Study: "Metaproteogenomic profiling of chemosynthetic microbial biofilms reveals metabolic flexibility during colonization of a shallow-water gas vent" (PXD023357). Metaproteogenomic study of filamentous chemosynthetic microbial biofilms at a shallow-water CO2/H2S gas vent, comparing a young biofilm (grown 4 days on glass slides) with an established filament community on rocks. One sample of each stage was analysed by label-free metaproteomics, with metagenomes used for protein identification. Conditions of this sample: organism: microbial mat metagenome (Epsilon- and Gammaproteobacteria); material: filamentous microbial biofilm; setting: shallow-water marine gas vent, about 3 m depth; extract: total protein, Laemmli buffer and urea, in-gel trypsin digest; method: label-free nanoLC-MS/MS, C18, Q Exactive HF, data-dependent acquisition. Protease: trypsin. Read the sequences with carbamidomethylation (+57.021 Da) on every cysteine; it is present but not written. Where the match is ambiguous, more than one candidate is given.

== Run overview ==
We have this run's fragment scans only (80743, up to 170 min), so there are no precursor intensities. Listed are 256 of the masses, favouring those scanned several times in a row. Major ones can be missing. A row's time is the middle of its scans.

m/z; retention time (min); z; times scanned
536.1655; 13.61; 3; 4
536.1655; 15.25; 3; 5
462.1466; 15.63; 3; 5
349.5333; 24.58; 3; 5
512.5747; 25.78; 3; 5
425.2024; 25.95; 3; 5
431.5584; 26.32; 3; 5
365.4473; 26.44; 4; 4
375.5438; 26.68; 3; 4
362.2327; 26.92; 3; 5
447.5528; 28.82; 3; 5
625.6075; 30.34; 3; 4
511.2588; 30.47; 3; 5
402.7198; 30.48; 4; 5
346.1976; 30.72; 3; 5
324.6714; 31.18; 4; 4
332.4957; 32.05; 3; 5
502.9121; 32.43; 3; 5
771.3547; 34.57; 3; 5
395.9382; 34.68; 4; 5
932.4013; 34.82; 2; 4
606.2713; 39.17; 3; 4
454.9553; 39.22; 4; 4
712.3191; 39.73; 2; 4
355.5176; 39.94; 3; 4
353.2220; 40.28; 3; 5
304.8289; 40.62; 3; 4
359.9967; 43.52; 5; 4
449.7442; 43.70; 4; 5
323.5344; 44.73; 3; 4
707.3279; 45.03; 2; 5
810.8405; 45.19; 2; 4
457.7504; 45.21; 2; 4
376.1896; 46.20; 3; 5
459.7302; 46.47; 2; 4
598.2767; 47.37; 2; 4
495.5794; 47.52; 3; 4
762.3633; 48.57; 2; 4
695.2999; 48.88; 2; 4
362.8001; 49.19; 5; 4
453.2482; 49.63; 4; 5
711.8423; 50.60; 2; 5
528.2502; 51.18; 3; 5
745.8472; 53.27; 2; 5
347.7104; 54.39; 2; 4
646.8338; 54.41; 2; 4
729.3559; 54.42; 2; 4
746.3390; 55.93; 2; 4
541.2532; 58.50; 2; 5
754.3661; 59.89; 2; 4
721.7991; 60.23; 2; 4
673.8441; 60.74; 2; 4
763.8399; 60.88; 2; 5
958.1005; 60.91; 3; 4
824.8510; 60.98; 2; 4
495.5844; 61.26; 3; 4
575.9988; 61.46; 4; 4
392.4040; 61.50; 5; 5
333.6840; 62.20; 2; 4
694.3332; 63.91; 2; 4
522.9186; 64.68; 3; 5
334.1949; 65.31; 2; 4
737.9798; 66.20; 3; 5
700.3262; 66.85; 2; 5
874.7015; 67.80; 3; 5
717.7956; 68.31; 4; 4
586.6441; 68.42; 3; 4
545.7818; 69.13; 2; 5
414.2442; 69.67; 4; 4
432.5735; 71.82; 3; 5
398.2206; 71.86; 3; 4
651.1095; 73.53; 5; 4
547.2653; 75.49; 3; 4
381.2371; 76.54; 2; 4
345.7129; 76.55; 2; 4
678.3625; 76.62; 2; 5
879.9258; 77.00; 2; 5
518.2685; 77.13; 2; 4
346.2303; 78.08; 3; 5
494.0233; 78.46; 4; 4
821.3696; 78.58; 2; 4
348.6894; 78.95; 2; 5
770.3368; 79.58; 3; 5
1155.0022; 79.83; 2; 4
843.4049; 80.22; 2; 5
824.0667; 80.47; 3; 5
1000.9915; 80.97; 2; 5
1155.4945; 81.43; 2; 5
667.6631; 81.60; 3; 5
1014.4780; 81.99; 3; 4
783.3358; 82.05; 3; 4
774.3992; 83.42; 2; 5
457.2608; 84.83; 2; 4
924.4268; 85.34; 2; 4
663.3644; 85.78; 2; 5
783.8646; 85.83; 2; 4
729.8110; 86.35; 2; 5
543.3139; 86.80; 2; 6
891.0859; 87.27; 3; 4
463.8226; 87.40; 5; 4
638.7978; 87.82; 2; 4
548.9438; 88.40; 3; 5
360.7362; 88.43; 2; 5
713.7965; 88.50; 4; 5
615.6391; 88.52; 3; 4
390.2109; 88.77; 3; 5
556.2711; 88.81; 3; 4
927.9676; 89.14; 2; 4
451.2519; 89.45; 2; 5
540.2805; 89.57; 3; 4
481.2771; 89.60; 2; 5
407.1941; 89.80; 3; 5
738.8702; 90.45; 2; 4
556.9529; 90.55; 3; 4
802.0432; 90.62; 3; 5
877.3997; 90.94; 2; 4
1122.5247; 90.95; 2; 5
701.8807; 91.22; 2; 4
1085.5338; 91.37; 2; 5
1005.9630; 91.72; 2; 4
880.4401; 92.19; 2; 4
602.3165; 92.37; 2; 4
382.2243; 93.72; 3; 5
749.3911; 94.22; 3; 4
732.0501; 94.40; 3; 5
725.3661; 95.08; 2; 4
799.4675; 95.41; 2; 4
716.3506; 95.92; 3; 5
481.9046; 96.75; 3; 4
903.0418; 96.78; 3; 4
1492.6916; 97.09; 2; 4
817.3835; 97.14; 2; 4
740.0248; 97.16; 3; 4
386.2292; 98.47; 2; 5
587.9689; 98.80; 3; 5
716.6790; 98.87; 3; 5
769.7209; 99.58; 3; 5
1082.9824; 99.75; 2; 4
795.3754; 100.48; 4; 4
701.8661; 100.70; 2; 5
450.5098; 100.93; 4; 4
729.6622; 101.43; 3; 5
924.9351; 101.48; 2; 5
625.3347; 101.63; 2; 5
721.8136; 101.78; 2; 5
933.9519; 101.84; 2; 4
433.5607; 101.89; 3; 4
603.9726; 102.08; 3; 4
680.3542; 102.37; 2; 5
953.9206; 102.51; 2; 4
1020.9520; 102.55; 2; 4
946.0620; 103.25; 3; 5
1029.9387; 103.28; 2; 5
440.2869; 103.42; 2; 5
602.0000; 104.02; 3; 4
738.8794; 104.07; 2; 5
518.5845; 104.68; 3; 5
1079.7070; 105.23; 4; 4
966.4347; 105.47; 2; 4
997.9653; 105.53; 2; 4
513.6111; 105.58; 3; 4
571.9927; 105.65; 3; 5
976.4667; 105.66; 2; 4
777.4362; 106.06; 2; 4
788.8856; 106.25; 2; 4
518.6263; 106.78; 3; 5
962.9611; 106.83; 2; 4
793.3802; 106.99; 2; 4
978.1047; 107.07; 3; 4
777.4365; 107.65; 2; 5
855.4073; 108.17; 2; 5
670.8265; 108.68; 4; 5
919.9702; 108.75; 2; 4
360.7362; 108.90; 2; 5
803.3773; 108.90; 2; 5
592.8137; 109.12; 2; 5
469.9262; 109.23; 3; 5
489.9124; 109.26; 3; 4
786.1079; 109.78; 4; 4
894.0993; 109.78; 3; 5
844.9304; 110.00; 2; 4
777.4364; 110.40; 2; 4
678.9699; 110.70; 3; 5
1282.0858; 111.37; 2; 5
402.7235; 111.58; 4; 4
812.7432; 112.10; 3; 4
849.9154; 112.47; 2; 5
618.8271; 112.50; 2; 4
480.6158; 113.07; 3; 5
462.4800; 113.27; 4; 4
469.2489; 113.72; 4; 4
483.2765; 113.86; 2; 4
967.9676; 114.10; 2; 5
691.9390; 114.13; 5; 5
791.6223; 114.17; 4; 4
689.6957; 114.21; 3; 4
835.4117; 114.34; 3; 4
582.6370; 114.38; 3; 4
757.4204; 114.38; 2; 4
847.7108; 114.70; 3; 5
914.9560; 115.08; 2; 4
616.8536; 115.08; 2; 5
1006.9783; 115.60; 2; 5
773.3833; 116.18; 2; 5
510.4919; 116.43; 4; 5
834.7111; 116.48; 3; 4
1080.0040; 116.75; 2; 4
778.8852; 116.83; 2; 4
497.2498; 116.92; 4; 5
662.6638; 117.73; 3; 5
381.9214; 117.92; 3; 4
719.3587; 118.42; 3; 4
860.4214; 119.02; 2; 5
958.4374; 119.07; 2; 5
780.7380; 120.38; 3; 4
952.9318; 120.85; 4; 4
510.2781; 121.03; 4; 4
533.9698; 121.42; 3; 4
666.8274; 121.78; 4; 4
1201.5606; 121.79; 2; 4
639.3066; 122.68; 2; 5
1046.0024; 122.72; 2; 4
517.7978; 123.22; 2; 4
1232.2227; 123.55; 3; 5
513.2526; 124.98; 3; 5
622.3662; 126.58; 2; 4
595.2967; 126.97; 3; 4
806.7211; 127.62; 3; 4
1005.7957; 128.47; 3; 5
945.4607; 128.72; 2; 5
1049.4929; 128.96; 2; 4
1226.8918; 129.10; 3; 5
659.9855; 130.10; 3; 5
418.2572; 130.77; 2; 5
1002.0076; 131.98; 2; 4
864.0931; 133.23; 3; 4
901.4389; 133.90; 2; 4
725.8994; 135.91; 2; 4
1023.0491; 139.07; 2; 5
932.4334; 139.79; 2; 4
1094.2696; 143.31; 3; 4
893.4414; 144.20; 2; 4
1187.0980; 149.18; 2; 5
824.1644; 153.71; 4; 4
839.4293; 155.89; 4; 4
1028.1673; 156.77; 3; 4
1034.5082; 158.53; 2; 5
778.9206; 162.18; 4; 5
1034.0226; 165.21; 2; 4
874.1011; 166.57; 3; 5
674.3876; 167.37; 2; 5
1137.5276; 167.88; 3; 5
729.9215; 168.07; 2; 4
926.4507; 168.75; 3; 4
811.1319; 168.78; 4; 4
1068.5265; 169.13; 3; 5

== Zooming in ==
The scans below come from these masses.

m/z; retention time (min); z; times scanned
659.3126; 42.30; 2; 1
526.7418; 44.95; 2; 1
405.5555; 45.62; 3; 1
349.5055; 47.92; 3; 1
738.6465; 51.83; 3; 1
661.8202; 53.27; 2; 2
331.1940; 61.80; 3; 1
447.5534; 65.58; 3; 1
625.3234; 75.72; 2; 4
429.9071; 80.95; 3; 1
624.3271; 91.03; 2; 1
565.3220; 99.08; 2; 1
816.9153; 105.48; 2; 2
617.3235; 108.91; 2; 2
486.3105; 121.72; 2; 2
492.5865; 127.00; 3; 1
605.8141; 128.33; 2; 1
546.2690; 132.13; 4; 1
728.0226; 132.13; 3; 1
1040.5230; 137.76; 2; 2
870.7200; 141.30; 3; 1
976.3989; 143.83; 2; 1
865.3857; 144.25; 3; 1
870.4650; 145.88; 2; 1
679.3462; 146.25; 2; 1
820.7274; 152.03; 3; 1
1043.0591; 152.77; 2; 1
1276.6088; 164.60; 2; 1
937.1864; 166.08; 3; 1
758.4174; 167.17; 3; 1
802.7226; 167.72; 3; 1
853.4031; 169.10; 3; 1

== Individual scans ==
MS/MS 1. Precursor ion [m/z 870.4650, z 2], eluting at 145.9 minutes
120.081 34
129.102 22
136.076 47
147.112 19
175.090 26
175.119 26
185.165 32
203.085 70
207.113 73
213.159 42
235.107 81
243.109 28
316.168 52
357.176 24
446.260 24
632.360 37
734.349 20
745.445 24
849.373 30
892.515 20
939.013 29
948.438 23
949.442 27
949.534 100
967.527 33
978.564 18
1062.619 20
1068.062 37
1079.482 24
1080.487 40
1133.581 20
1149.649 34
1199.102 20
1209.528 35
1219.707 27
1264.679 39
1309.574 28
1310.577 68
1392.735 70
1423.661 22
Peptide: AYIGADSLGFLSVEGLK [confident, 99%]
Fragment annotation: {"y9": 949.534, "b2": 235.107, "a2": 207.113, "y14": 1392.735, "immonium Y": 136.076, "y12": 1264.679, "y6": 632.360, "y11": 1149.649, "immonium F": 120.081, "int. IGAD": 357.176, "y4": 446.260, "y7": 745.445, "y1-H2O": 129.102, "y10": 1062.619, "y8": 892.515, "y1": 147.112}
Probable co-eluting peptide: AMLLTEMVDEEVAMR [z=2] - y1 175.119, b2 203.085, b3 316.168, y6 734.349, y7 849.373, y8 948.438, y9 1079.482, y11 1309.574

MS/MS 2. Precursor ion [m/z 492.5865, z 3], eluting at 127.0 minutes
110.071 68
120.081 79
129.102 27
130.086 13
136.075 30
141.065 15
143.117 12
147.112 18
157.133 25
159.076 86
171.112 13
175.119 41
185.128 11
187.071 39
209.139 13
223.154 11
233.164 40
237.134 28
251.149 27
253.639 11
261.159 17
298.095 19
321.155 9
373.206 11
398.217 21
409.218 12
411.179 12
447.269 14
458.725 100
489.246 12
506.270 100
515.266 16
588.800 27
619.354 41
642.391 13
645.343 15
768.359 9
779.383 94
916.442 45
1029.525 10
Peptide: DAIFLHCLPAYR [confident, 99%]
Fragment annotation: {"y4": 506.270, "y7²⁺": 458.725, "y6": 779.383, "a2": 159.076, "immonium F": 120.081, "immonium H": 110.071, "y7": 916.442, "y5": 619.354, "y1": 175.119, "int. IF-CO": 233.164, "b2": 187.071, "immonium Y": 136.075, "int. LH": 251.149, "y9²⁺": 588.800, "int. AI-CO": 157.133, "int. FLH": 398.217, "int. HC": 298.095, "int. IF": 261.159, "y8²⁺": 515.266, "y10²⁺": 645.343, "y3": 409.218, "int. LHC": 411.179, "y4-NH3": 489.246, "y4²⁺": 253.639, "int. AI": 185.128, "int. LH-CO": 223.154, "y8": 1029.525, "y2-NH3": 321.155}

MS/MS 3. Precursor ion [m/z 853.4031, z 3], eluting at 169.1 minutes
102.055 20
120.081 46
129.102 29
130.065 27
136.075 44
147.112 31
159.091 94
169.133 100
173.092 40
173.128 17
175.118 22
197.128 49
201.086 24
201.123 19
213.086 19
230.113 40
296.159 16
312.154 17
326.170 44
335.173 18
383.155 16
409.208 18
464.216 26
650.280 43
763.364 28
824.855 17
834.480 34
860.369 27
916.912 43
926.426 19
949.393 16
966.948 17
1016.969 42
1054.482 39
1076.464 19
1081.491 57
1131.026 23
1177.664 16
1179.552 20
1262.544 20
Peptide: EAPVETVLAAWEWGAYLGEEGMK with a sodium ion in place of a proton (+21.982 Da) (unlocalised) [fairly confident, 90%]
Fragment annotation: {"int. PV-CO": 169.133, "immonium W": 159.091, "y19²⁺": 1081.491, "int. PV": 197.128, "immonium Y": 136.075, "int. PVE": 326.170, "y16²⁺": 916.912, "y6": 650.280, "y18²⁺": 1016.969, "a2": 173.092, "y10": 1054.482, "y1": 147.112, "y1-H2O": 129.102, "y7": 763.364, "y15²⁺": 860.369, "y4": 464.216, "b2": 201.086, "y20²⁺": 1131.026, "y21²⁺": 1179.552, "a1": 102.055, "int. TV": 201.123, "y8": 926.426, "y3": 335.173, "y14²⁺": 824.855, "int. TV-CO": 173.128}

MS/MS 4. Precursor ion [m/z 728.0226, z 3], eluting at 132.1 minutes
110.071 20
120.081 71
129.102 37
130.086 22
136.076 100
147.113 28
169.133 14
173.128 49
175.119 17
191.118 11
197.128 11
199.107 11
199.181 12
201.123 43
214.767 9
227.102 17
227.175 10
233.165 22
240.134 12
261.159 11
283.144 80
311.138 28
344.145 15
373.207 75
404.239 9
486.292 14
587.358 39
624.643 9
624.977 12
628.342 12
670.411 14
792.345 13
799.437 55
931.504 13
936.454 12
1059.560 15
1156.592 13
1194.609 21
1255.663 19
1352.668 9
Peptide: YFFDEKDMGIEHALLPEK [fairly confident, 90%]
Fragment annotation: {"immonium Y": 136.076, "a2": 283.144, "y3": 373.207, "immonium F": 120.081, "y1-H2O": 129.102, "y1": 147.113, "b2": 311.138, "y1-NH3": 130.086, "immonium H": 110.071, "int. PE": 227.102, "y6": 670.411, "y4": 486.292, "b13²⁺": 792.345, "y16²⁺": 936.454, "int. LL-CO": 199.181, "y16³⁺ M+1": 624.977, "int. PE-CO": 199.107, "int. LL": 227.175, "y16³⁺": 624.643, "y7²⁺": 404.239}

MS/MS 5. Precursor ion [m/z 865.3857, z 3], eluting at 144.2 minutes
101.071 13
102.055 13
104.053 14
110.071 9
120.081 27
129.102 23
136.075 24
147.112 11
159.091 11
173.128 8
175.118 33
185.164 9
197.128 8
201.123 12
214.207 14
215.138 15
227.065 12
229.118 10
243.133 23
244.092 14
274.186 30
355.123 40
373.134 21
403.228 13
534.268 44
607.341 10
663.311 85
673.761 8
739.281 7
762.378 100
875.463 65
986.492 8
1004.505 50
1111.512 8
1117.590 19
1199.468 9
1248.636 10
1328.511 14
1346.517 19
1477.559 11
Peptide: EDQLDDEDKEEMLELVEMEVR [confident, 99%]
Fragment annotation: {"y6": 762.378, "y5": 663.311, "y7": 875.463, "y8": 1004.505, "y4": 534.268, "b3-H2O": 355.123, "y1": 175.118, "y2": 274.186, "int. LE": 243.133, "b3": 373.134, "y9": 1117.590, "b11": 1346.517, "int. LE-CO": 215.138, "int. DQ": 244.092, "immonium M": 104.053, "b11-H2O": 1328.511, "a1": 102.055, "y3": 403.228, "immonium Q": 101.071, "int. LD-CO": 201.123, "b2-H2O": 227.065, "b12": 1477.559, "y10": 1248.636, "int. LD": 229.118, "b10-H2O": 1199.468, "b11²⁺": 673.761, "y8-H2O": 986.492, "y18²⁺": 1111.512, "b12²⁺": 739.281}

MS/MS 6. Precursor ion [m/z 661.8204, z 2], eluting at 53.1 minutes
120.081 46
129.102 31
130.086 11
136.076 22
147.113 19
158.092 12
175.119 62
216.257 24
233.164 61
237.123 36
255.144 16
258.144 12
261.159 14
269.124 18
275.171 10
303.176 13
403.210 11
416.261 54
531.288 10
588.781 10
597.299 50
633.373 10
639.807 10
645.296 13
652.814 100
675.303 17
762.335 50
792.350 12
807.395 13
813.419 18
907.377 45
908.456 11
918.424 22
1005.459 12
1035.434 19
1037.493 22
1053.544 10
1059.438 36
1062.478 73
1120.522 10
Peptide: ERETFEDQIR [confident, 99%]
Fragment annotation: {"precursor-H2O²⁺": 652.814, "y1": 175.119, "y3": 416.261, "y9²⁺": 597.299, "immonium F": 120.081, "b7": 907.377, "y8": 1037.493, "b8": 1035.434, "b2-NH3": 269.124, "y6": 807.395, "b5-H2O": 645.296, "y1-NH3": 158.092, "b6": 792.350, "y9-NH3²⁺": 588.781, "y4": 531.288}

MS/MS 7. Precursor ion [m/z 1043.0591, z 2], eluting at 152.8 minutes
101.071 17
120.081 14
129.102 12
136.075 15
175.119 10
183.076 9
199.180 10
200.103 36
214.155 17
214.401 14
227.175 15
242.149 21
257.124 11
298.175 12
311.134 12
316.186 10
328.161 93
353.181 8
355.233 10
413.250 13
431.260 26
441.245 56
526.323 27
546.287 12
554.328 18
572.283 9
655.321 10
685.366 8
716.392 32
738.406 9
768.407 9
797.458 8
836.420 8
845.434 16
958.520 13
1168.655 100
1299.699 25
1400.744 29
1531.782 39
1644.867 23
Peptide: KEQSVITMPLLEGLDGVQK [fairly confident, 90%]
Fragment annotation: {"y11": 1168.655, "y7": 716.392, "y13": 1400.744, "y4": 431.260, "y12": 1299.699, "immonium Q": 101.071, "y8": 845.434, "y4-H2O": 413.250, "y9": 958.520, "y5": 546.287, "y1-H2O": 129.102, "b12²⁺": 685.366}

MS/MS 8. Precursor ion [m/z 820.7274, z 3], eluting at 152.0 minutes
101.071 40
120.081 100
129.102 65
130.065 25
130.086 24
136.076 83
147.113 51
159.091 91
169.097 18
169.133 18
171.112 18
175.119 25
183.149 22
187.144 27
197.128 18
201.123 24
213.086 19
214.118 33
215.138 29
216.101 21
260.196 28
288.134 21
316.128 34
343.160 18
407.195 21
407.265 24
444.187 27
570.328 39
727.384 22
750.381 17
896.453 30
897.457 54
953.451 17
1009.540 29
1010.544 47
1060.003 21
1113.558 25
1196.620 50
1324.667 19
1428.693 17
Peptide: unidentified

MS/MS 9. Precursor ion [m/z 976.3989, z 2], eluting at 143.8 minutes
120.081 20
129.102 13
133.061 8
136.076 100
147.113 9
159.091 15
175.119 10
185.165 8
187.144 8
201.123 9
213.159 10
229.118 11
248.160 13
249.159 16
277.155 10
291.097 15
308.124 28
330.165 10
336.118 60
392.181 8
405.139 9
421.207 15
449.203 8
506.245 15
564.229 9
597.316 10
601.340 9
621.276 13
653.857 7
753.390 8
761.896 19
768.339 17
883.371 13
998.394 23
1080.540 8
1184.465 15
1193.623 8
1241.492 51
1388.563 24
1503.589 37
Peptide: N[+0.9840]GYIDFGWDDFDEETK [fairly confident, 95%]
Fragment annotation: {"immonium Y": 136.076, "b3": 336.118, "y10": 1241.492, "y12": 1503.589, "a3": 308.124, "y11": 1388.563, "y8": 998.394, "immonium F": 120.081, "y6": 768.339, "int. YI-CO": 249.159, "a4": 421.207, "immonium W": 159.091, "y4": 506.245, "y5": 621.276, "y7": 883.371, "y1-H2O": 129.102, "y2": 248.160, "int. ID": 229.118, "int. YI": 277.155, "b5": 564.229, "y1": 147.113, "int. ID-CO": 201.123, "b4": 449.203, "int. YID": 392.181}

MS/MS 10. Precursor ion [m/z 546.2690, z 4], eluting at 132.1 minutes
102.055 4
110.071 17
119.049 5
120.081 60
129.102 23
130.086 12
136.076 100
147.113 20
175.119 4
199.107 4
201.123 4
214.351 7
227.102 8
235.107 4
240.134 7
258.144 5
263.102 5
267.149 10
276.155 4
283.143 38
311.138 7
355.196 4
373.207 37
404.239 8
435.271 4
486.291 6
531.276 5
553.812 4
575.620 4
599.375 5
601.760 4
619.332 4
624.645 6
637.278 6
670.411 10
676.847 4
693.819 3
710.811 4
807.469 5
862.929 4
The same neutral mass as scan 4, in a different charge state and at about the same time. The peaks in common include that scan's b2, y1, y3, y4, y6, y7²⁺ and y16³⁺.
Peptide: YFFDEKDMGIEHALLPEK [confident, 99%]
Fragment annotation: {"immonium Y": 136.076, "immonium F": 120.081, "a2": 283.143, "y3": 373.207, "y1-H2O": 129.102, "y1": 147.113, "immonium H": 110.071, "y1-NH3": 130.086, "y6": 670.411, "int. PE": 227.102, "y7²⁺": 404.239, "b2": 311.138, "y4": 486.291, "y16³⁺": 624.645, "int. FD": 263.102, "y7": 807.469, "y2-H2O": 258.144, "y5": 599.375, "y12²⁺": 676.847, "y3-H2O": 355.196, "y11²⁺": 619.332, "y15³⁺": 575.620, "immonium E": 102.055, "y10²⁺": 553.812, "y2": 276.155, "int. HALL": 435.271, "y15²⁺": 862.929, "int. PE-CO": 199.107, "int. FD-CO": 235.107}

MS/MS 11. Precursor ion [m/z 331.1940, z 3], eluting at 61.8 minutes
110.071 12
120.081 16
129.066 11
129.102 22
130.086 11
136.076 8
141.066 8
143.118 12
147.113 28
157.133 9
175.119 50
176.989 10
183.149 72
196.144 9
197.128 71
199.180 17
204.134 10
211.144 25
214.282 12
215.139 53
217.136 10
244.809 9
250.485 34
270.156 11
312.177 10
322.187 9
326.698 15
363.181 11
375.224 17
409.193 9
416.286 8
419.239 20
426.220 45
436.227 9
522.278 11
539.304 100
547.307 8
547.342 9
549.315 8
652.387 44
Peptide: EIPLLNHR [confident, 99%]
Fragment annotation: {"y4": 539.304, "int. IP-CO": 183.149, "a2": 215.139, "y1": 175.119, "y3": 426.220, "y5": 652.387, "y6³⁺": 250.485, "int. IP": 211.144, "y6²⁺": 375.224, "y5²⁺": 326.698, "immonium H": 110.071, "y4²⁺": 270.156, "y4-NH3": 522.278, "y2": 312.177, "y3-NH3": 409.193}

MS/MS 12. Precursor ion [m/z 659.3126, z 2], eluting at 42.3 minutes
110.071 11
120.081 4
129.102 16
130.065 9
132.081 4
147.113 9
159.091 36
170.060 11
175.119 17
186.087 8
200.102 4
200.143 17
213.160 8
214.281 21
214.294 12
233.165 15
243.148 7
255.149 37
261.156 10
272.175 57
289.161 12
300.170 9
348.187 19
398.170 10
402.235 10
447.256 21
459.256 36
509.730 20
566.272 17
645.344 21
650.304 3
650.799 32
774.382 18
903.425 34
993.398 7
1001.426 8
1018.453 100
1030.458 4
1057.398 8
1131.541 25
Peptide: no peptide assigned

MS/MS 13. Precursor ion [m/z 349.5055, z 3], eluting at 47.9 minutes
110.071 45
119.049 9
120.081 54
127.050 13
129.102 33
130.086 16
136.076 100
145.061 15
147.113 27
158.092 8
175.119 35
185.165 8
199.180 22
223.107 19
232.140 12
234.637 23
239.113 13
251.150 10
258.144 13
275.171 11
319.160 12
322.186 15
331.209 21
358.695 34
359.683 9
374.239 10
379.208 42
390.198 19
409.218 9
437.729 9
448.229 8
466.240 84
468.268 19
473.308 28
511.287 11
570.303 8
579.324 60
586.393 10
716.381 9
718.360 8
Peptide: DGGTHLSGFR [confident, 99%]
Fragment annotation: {"y4": 466.240, "y5": 579.324, "immonium F": 120.081, "immonium H": 110.071, "y3": 379.208, "y1": 175.119, "y6²⁺": 358.695, "a2": 145.061, "y2": 322.186, "int. TH": 239.113, "int. LSG": 258.144, "int. HL": 251.150, "y6": 716.381, "y7²⁺": 409.218, "y8²⁺": 437.729, "y4-H2O": 448.229, "y1-NH3": 158.092}

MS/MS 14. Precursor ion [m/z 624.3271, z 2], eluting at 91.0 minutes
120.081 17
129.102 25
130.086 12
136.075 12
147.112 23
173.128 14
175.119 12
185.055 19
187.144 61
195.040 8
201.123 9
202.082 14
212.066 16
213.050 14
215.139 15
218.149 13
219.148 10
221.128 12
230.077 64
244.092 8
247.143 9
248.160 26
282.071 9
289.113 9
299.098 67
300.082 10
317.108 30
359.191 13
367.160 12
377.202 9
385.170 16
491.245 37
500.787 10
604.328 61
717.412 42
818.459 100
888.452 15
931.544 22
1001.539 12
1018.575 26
Peptide: DNSLTILNETK [confident, 99%]
Fragment annotation: {"y7": 818.459, "b3-H2O": 299.098, "b2": 230.077, "int. LT-CO": 187.144, "y5": 604.328, "y6": 717.412, "y4": 491.245, "b3": 317.108, "y9": 1018.575, "y2": 248.160, "y1-H2O": 129.102, "y1": 147.112, "y8": 931.544, "b2-H2O": 212.066, "int. LT": 215.139, "b2-NH3": 213.050, "int. SL-CO": 173.128, "a2": 202.082, "y3-H2O": 359.191, "y1-NH3": 130.086, "b3-NH3": 300.082, "y9-H2O²⁺": 500.787, "a3": 289.113, "y3": 377.202, "int. SL": 201.123, "int. NE": 244.092}

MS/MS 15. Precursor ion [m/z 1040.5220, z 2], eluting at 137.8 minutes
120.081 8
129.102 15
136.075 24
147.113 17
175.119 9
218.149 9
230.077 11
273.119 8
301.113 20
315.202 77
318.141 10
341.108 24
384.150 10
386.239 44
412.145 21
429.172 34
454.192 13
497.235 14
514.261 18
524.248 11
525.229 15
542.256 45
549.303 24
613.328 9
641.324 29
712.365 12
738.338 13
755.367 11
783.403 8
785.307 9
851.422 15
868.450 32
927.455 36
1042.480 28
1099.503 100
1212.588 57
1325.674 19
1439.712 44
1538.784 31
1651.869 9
Peptide: N[+0.9840]GGAQIVNLLGDGSAYYAPAK [fairly confident, 95%]
Fragment annotation: {"y11": 1099.503, "y3": 315.202, "y12": 1212.588, "b6": 542.256, "y4": 386.239, "y14": 1439.712, "y9": 927.455, "b5": 429.172, "b9": 868.450, "y15": 1538.784, "b7": 641.324, "y10": 1042.480, "immonium Y": 136.075, "y5": 549.303, "b5-NH3": 412.145, "b4": 301.113, "y13": 1325.674, "a6": 514.261, "y1": 147.113, "y1-H2O": 129.102, "b6-NH3": 525.229, "b9-NH3": 851.422, "b8-NH3": 738.338, "y6": 712.365, "b8": 755.367, "b6-H2O": 524.248, "b3": 230.077, "y2": 218.149, "a7": 613.328, "y16": 1651.869, "y7": 783.403, "a4": 273.119}

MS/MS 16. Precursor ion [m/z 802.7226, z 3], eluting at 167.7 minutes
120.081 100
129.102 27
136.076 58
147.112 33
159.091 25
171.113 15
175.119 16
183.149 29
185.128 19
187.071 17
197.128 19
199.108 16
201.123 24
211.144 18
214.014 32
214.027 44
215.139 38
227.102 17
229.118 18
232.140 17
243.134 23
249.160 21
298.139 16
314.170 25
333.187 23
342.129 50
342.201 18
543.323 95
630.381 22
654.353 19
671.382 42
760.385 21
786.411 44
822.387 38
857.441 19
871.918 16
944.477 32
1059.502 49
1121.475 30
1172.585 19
Peptide: LAFAEEVMDDILDSADQPLTGR [confident, 99%]
Fragment annotation: {"immonium F": 120.081, "y5": 543.323, "y10": 1059.502, "y7": 786.411, "y6": 671.382, "int. LT": 215.139, "y9": 944.477, "b10": 1121.475, "int. PL-CO": 183.149, "int. EV-CO": 201.123, "y3": 333.187, "b7": 760.385, "int. LT-H2O": 197.128, "y8": 857.441, "y11": 1172.585, "y6-NH3": 654.353, "b2": 185.128, "int. EV": 229.118, "int. DIL": 342.201, "int. PL": 211.144, "int. AD": 187.071, "y2": 232.140, "y1": 175.119}

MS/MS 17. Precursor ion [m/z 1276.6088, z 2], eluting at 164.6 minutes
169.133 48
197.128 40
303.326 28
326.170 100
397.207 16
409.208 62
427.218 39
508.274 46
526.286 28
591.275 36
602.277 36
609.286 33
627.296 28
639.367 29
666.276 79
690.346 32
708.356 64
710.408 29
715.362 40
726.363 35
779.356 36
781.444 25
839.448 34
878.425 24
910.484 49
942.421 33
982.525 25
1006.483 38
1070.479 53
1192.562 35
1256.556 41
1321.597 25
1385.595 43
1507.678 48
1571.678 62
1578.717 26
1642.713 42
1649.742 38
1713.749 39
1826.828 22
Peptide: EAPVETVLAAWEWGAYLGEEGM[+15.9949]K [confident, 98%]
Fragment annotation: {"int. PVE": 326.170, "y6": 666.276, "b7-H2O": 708.356, "y13": 1571.678, "y10": 1070.479, "b9": 910.484, "int. PV-CO": 169.133, "y13-CH4SO": 1507.678, "y12": 1385.595, "y14": 1642.713, "y11": 1256.556, "int. PV": 197.128, "y7-CH4SO": 715.362, "y15": 1713.749, "int. PVET": 427.218, "y15-CH4SO": 1649.742, "y10-CH4SO": 1006.483, "y6-CH4SO": 602.277, "y7": 779.356, "b7": 726.363, "y11-CH4SO": 1192.562, "b8": 839.448, "y8": 942.421, "b6-H2O": 609.286, "int. PVETVL": 639.367, "b6": 627.296, "int. PVETV": 526.286, "y14-CH4SO": 1578.717, "y12-CH4SO": 1321.597, "y8-CH4SO": 878.425, "y16": 1826.828, "b4": 397.207}

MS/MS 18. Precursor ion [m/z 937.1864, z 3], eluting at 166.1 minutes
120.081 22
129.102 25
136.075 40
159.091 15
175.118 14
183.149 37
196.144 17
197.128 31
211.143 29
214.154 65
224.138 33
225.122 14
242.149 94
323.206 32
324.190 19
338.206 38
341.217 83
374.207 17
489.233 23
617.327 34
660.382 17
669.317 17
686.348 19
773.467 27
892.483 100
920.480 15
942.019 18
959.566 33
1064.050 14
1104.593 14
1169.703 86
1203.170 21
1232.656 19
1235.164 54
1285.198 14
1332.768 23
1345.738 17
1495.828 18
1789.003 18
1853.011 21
Peptide: QLLPVYDKPM[+15.9949]IYYPLSVLMLAGIR [fairly confident, 90%]
Fragment annotation: {"b2": 242.149, "y11": 1169.703, "a2": 214.154, "immonium Y": 136.075, "b3-NH3": 338.206, "int. LP-CO": 183.149, "b2-H2O": 224.138, "y9": 959.566, "int. PV": 197.128, "int. LP": 211.143, "y7": 773.467, "y12": 1332.768, "y16": 1853.011, "y13": 1495.828, "y16-CH4SO": 1789.003, "y6": 660.382, "int. YPL": 374.207, "b2-NH3": 225.122, "y1": 175.118}

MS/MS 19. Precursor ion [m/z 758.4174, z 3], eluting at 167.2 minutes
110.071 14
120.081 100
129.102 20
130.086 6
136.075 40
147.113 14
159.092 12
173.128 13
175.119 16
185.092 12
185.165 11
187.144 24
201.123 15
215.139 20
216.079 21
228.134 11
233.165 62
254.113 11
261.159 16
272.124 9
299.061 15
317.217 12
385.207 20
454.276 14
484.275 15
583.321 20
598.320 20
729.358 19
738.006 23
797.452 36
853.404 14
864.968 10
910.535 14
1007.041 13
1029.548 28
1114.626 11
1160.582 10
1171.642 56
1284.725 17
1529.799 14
Peptide: FIPSSLVNMLGGFITIEHGIK [confident, 99%]
Fragment annotation: {"immonium F": 120.081, "a2": 233.165, "y11": 1171.642, "y7": 797.452, "int. IT-CO": 187.144, "int. PSSLVN": 598.320, "y1-H2O": 129.102, "y5": 583.321, "int. IPSS": 385.207, "int. IT": 215.139, "y12": 1284.725, "b2": 261.159, "int. PSSLV": 484.275, "int. SL": 201.123, "y14": 1529.799, "y1": 147.113, "y8": 910.535, "immonium H": 110.071, "y4": 454.276, "int. SL-CO": 173.128, "y19²⁺": 1007.041, "y3": 317.217, "int. PS": 185.092, "int. LGG": 228.134, "int. PSS-H2O": 254.113, "y10": 1114.626, "int. PSS": 272.124, "y1-NH3": 130.086}

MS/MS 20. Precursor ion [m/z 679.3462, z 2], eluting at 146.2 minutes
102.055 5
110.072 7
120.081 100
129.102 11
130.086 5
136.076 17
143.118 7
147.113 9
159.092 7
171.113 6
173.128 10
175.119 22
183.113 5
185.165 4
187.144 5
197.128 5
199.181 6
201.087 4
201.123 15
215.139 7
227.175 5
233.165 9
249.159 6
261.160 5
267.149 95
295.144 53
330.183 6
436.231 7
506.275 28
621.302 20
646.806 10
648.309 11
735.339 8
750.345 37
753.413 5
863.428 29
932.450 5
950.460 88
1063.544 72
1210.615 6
Peptide: FFLSLEDSLMR [confident, 99%]
Fragment annotation: {"immonium F": 120.081, "a2": 267.149, "y8": 950.460, "y9": 1063.544, "b2": 295.144, "y6": 750.345, "y7": 863.428, "y4": 506.275, "y1": 175.119, "y5": 621.302, "int. LS": 201.123, "int. LS-CO": 173.128, "int. FL-CO": 233.165, "y10": 1210.615, "int. FL": 261.160, "immonium E": 102.055, "y8-H2O": 932.450, "int. LS-H2O": 183.113}

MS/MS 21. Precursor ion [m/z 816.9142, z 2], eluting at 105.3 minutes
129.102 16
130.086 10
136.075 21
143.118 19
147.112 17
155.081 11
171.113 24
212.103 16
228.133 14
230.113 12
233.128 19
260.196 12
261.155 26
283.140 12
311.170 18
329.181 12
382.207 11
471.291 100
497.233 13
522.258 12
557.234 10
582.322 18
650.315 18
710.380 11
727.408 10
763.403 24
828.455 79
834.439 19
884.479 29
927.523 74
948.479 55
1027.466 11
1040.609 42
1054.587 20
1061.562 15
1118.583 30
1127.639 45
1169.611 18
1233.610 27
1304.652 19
Peptide: VAGTADGINALQM[+15.9949]DIK [confident, 99%]
Fragment annotation: {"y8": 948.479, "y10": 1118.583, "y8-CH4SO": 884.479, "y11": 1233.610, "b2": 171.113, "y6": 763.403, "y10-CH4SO": 1054.587, "y7": 834.439, "a2": 143.118, "y12": 1304.652, "b4-H2O": 311.170, "y11-CH4SO": 1169.611, "y5": 650.315, "y1": 147.112, "int. AGT-H2O": 212.103, "y1-H2O": 129.102, "y9": 1061.562, "b3": 228.133, "b6-H2O": 497.233, "y4": 522.258, "y2": 260.196, "int. AGT": 230.113, "b4": 329.181, "b5-H2O": 382.207, "y1-NH3": 130.086}
Probable co-eluting peptide: STGPYSLVTQQPLGGK [z=2] - y3 261.155, y5 471.291, y7 727.408, y8 828.455, y9 927.523, y10 1040.609, y11 1127.639

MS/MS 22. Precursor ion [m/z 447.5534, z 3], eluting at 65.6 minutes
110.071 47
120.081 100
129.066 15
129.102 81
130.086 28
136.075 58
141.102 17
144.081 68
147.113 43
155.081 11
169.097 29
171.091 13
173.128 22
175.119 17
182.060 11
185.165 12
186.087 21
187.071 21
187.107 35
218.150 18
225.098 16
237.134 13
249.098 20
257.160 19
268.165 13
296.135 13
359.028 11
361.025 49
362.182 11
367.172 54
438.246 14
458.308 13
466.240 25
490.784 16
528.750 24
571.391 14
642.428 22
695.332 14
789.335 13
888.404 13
Peptide: AGGVPAVMHEMNK [confident, 99%]
Fragment annotation: {"y1-H2O": 129.102, "immonium H": 110.071, "y1": 147.113, "y1-NH3": 130.086, "y9²⁺": 528.750, "b3": 186.087, "b2": 129.066, "y6": 789.335, "y7": 888.404}

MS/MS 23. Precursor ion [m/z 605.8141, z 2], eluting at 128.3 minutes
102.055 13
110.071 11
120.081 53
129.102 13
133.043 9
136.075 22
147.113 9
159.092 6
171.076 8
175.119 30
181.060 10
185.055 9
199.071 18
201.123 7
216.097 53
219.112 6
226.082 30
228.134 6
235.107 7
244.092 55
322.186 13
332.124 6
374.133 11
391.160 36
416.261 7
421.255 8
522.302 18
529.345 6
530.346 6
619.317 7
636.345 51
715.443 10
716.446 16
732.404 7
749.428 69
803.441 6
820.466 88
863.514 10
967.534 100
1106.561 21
Peptide: NEFALNTVFR [confident, 99%]
Fragment annotation: {"y8": 967.534, "y7": 820.466, "y6": 749.428, "b2": 244.092, "immonium F": 120.081, "a2": 216.097, "y5": 636.345, "b3": 391.160, "b2-H2O": 226.082, "y1": 175.119, "y4": 522.302, "immonium E": 102.055, "y2": 322.186, "b3-NH3": 374.133, "y3": 421.255, "y5-NH3": 619.317, "int. TV": 201.123, "y6-NH3": 732.404, "int. FA": 219.112, "y7-NH3": 803.441, "int. LN": 228.134}

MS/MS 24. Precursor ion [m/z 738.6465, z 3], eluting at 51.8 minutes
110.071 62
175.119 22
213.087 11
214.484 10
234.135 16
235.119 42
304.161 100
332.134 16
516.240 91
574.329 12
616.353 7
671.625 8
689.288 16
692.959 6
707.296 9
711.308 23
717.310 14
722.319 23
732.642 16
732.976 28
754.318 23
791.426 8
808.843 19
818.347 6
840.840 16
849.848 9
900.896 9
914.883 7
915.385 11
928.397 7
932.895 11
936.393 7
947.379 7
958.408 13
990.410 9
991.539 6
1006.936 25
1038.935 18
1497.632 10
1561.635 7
Peptide: HPDIEDM[+15.9949]RDISEEDPDER [fairly confident, 90%]
Fragment annotation: {"y2": 304.161, "y4": 516.240, "immonium H": 110.071, "b2": 235.119, "precursor-NH3³⁺": 732.976, "y17-CH4SO²⁺": 1006.936, "y12-CH4SO²⁺": 722.319, "y12²⁺": 754.318, "y1": 175.119, "y17²⁺": 1038.935, "b6-H2O": 689.288, "precursor-H2O³⁺": 732.642, "b14-H2O²⁺": 840.840, "b3-H2O": 332.134, "precursor-CH4SO³⁺": 717.310, "y16-CH4SO²⁺": 958.408, "int. PD": 213.087, "y15²⁺": 932.895, "y16²⁺": 990.410, "y15-CH4SO²⁺": 900.896, "b6": 707.296, "b14²⁺": 849.848, "b16-NH3²⁺": 947.379, "y17³⁺": 692.959}

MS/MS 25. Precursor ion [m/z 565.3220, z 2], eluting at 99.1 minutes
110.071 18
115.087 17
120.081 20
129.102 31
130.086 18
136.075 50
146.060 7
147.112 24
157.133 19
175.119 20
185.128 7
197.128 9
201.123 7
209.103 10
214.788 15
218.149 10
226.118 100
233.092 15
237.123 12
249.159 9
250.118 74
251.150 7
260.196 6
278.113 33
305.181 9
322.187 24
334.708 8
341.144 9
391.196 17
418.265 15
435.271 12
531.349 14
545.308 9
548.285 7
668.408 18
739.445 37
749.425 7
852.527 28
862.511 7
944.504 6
Peptide: NYIAHILSAK [confident, 99%]
Fragment annotation: {"a2": 250.118, "immonium Y": 136.075, "y7": 739.445, "b2": 278.113, "y1-H2O": 129.102, "y8": 852.527, "y1": 147.112, "int. IAH": 322.187, "int. IA-CO": 157.133, "y1-NH3": 130.086, "immonium H": 110.071, "y6": 668.408, "b3": 391.196, "y4": 418.265, "y5": 531.349, "int. IAHI": 435.271, "int. AH": 209.103, "y2": 218.149, "y3": 305.181, "y6²⁺": 334.708, "y2-NH3": 201.123, "int. HI": 251.150, "int. IA": 185.128}

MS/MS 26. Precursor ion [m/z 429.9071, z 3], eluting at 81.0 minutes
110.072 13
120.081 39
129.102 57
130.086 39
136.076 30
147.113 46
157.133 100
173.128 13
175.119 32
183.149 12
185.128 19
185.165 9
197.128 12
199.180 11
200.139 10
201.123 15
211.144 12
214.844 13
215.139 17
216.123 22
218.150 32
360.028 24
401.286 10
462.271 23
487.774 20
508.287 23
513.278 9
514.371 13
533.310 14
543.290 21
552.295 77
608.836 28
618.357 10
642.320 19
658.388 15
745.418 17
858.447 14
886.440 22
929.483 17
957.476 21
Peptide: ALENLREPFAK [confident, 99%]
Fragment annotation: {"a2": 157.133, "y9²⁺": 552.295, "y1-H2O": 129.102, "y1": 147.113, "y1-NH3": 130.086, "immonium F": 120.081, "y2": 218.150, "y10²⁺": 608.836, "y4": 462.271, "y9-H2O²⁺": 543.290, "y8²⁺": 487.774, "b2": 185.128, "y2-NH3": 201.123, "y2-H2O": 200.139, "int. ENLR": 513.278}

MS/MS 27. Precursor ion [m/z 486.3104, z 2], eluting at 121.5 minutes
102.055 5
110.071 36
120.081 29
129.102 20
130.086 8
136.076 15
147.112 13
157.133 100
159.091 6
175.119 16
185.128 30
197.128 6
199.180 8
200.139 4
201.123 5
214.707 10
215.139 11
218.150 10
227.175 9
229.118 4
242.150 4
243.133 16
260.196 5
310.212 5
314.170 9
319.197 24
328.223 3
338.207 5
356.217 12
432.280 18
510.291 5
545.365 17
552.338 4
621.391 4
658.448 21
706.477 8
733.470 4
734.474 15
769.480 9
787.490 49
Peptide: ALELLATIK [fairly confident, 95%]
Fragment annotation: {"a2": 157.133, "y7": 787.490, "b2": 185.128, "y6": 658.448, "y1-H2O": 129.102, "y4": 432.280, "y5": 545.365, "int. LE": 243.133, "y1": 147.112, "int. LEL": 356.217, "int. TI": 215.139, "y7-H2O": 769.480, "b3": 314.170, "int. LL": 227.175, "y1-NH3": 130.086, "int. LL-CO": 199.180, "int. TI-H2O": 197.128, "int. LEL-H2O": 338.207, "y2": 260.196, "immonium E": 102.055}

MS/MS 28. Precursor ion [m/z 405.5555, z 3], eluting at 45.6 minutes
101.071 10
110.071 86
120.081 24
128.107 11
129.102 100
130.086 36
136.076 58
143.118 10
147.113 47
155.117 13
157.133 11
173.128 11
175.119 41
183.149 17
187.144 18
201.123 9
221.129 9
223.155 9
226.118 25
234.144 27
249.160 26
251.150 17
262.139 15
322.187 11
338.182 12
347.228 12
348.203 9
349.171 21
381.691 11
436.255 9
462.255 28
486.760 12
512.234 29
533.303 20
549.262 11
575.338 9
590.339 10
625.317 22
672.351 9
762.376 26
Peptide: KNPIHLYSDK [confident, 99%]
Fragment annotation: {"y1-H2O": 129.102, "immonium H": 110.071, "immonium Y": 136.076, "y1": 147.113, "y1-NH3": 130.086, "y4": 512.234, "y6": 762.376, "b2-NH3": 226.118, "y5": 625.317, "y3": 349.171, "int. IH": 251.150, "y2": 262.139, "y8²⁺": 486.760, "y6²⁺": 381.691, "b3-H2O": 322.187, "b5": 590.339, "b4-NH3": 436.255, "int. PIH": 348.203, "int. IH-CO": 223.155}

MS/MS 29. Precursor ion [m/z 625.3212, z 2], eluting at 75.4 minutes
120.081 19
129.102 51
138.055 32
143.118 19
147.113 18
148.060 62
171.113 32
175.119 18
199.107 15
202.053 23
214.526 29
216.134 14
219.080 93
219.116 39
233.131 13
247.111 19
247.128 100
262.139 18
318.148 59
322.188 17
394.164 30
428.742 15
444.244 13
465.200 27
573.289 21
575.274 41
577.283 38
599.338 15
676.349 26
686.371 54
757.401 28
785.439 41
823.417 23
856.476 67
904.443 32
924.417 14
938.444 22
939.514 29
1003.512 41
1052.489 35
Peptide: VSKEELVAM[+15.9949]VE [confident, 99%]
Fragment annotation: {"y2": 247.128, "b8": 856.476, "y1": 148.060, "int. VAM[+15.9949]": 318.148, "b6": 686.371, "b9": 1003.512, "b7": 785.439, "y3": 394.164, "b9-CH4SO": 939.514, "y4": 465.200, "b5": 573.289, "b8²⁺": 428.742, "b4": 444.244}

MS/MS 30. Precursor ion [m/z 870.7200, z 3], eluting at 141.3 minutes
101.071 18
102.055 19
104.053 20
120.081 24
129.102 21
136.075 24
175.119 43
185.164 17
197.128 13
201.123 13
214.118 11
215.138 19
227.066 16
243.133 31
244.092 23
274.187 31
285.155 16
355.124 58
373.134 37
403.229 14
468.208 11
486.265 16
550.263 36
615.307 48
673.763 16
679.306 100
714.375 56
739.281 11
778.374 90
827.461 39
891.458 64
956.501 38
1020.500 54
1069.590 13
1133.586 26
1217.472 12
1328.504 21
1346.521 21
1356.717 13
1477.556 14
Compared with scan 5, this peptide measures about 16.00 Da heavier. Shared peaks include that scan's b3, b11, b11²⁺, b12, b12²⁺, y1, y2 and y3. Moved by the same mass: that scan's y4 to 550.263, y5 to 679.306, y6 to 778.374, y7 to 891.458, y8 to 1020.500.
Peptide: EDQLDDEDKEEMLELVEM[+15.9949]EVR [confident, 99%]
Fragment annotation: {"y5": 679.306, "y6": 778.374, "y7": 891.458, "b3-H2O": 355.124, "y6-CH4SO": 714.375, "y8": 1020.500, "y5-CH4SO": 615.307, "y1": 175.119, "y7-CH4SO": 827.461, "y8-CH4SO": 956.501, "b3": 373.134, "y4": 550.263, "y2": 274.187, "int. LE": 243.133, "y9": 1133.586, "int. DQ": 244.092, "b11": 1346.521, "b11-H2O": 1328.504, "immonium M": 104.053, "a1": 102.055, "int. LE-CO": 215.138, "immonium Q": 101.071, "y4-CH4SO": 486.265, "b11²⁺": 673.763, "b2-H2O": 227.066, "b12": 1477.556, "y3": 403.229, "y9-CH4SO": 1069.590, "b10": 1217.472, "b12²⁺": 739.281, "b4-H2O": 468.208}

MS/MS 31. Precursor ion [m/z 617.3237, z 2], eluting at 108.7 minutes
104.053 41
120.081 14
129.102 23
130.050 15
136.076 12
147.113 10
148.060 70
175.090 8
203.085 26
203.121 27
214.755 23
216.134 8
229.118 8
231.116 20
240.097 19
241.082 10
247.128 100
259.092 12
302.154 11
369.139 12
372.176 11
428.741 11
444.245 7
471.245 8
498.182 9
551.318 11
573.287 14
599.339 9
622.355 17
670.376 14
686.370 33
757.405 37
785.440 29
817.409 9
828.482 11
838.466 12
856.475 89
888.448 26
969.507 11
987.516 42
Relative to scan 29, the neutral mass is about 15.99 Da lighter. Shared peaks include that scan's b4, b5, b6, b7, b8, b8²⁺, y1 and y2. Shifted by that mass: that scan's b9 to 987.516.
Peptide: VSKEELVAMVE [confident, 99%]
Fragment annotation: {"y2": 247.128, "b8": 856.475, "y1": 148.060, "b9": 987.516, "immonium M": 104.053, "b6": 686.370, "b7": 785.440, "int. MV-CO": 203.121, "int. AM": 203.085, "int. MV": 231.116, "y1-H2O": 130.050, "b5": 573.287, "b8-H2O": 838.466, "int. EE": 259.092, "b8²⁺": 428.741, "int. VAM": 302.154, "b9-H2O": 969.507, "a8": 828.482, "int. EEL": 372.176, "int. EE-H2O": 241.082, "int. SK": 216.134, "int. AM-CO": 175.090, "y2-H2O": 229.118, "int. EELV": 471.245, "b4": 444.245}

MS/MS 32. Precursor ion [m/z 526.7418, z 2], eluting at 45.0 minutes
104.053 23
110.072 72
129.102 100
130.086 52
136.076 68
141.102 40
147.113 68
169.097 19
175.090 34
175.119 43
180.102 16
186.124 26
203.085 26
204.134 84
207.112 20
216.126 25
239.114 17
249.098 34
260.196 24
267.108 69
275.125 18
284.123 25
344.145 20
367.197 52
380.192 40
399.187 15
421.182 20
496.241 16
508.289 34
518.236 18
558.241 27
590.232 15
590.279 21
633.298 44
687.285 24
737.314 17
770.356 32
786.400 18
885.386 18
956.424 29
Peptide: MALM[+15.9949]EAGEGK [confident, 99%]
Fragment annotation: {"y1-H2O": 129.102, "y2": 204.134, "y1": 147.113, "y1-NH3": 130.086, "a2": 175.090, "y2-H2O": 186.124, "b2": 203.085, "immonium M": 104.053, "y6": 590.279, "y8-CH4SO": 786.400, "y7": 737.314}

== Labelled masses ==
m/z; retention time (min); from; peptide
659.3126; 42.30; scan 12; no label
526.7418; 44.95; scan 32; MALM[+15.9949]EAGEGK
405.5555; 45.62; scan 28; KNPIHLYSDK
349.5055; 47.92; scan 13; DGGTHLSGFR
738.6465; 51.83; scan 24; HPDIEDM[+15.9949]RDISEEDPDER
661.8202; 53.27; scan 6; ERETFEDQIR
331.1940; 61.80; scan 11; EIPLLNHR
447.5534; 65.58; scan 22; AGGVPAVMHEMNK
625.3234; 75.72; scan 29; VSKEELVAM[+15.9949]VE
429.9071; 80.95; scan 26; ALENLREPFAK
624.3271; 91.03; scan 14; DNSLTILNETK
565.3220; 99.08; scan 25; NYIAHILSAK
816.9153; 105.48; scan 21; VAGTADGINALQM[+15.9949]DIK
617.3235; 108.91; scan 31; VSKEELVAMVE
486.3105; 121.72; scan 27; ALELLATIK
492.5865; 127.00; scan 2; DAIFLHCLPAYR
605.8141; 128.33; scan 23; NEFALNTVFR
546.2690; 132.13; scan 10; YFFDEKDMGIEHALLPEK
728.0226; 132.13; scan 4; YFFDEKDMGIEHALLPEK
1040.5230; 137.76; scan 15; N[+0.9840]GGAQIVNLLGDGSAYYAPAK
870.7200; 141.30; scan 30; EDQLDDEDKEEMLELVEM[+15.9949]EVR
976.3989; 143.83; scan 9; N[+0.9840]GYIDFGWDDFDEETK
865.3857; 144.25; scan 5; EDQLDDEDKEEMLELVEMEVR
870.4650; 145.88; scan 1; AYIGADSLGFLSVEGLK
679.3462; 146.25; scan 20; FFLSLEDSLMR
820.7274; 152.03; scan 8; no label
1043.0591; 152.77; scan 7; KEQSVITMPLLEGLDGVQK
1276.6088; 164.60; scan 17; EAPVETVLAAWEWGAYLGEEGM[+15.9949]K
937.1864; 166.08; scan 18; QLLPVYDKPM[+15.9949]IYYPLSVLMLAGIR
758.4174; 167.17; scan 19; FIPSSLVNMLGGFITIEHGIK
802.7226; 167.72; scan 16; LAFAEEVMDDILDSADQPLTGR
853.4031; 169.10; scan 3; EAPVETVLAAWEWGAYLGEEGMK and a sodium ion in place of a proton (+21.982 Da), position not fixed by the fragments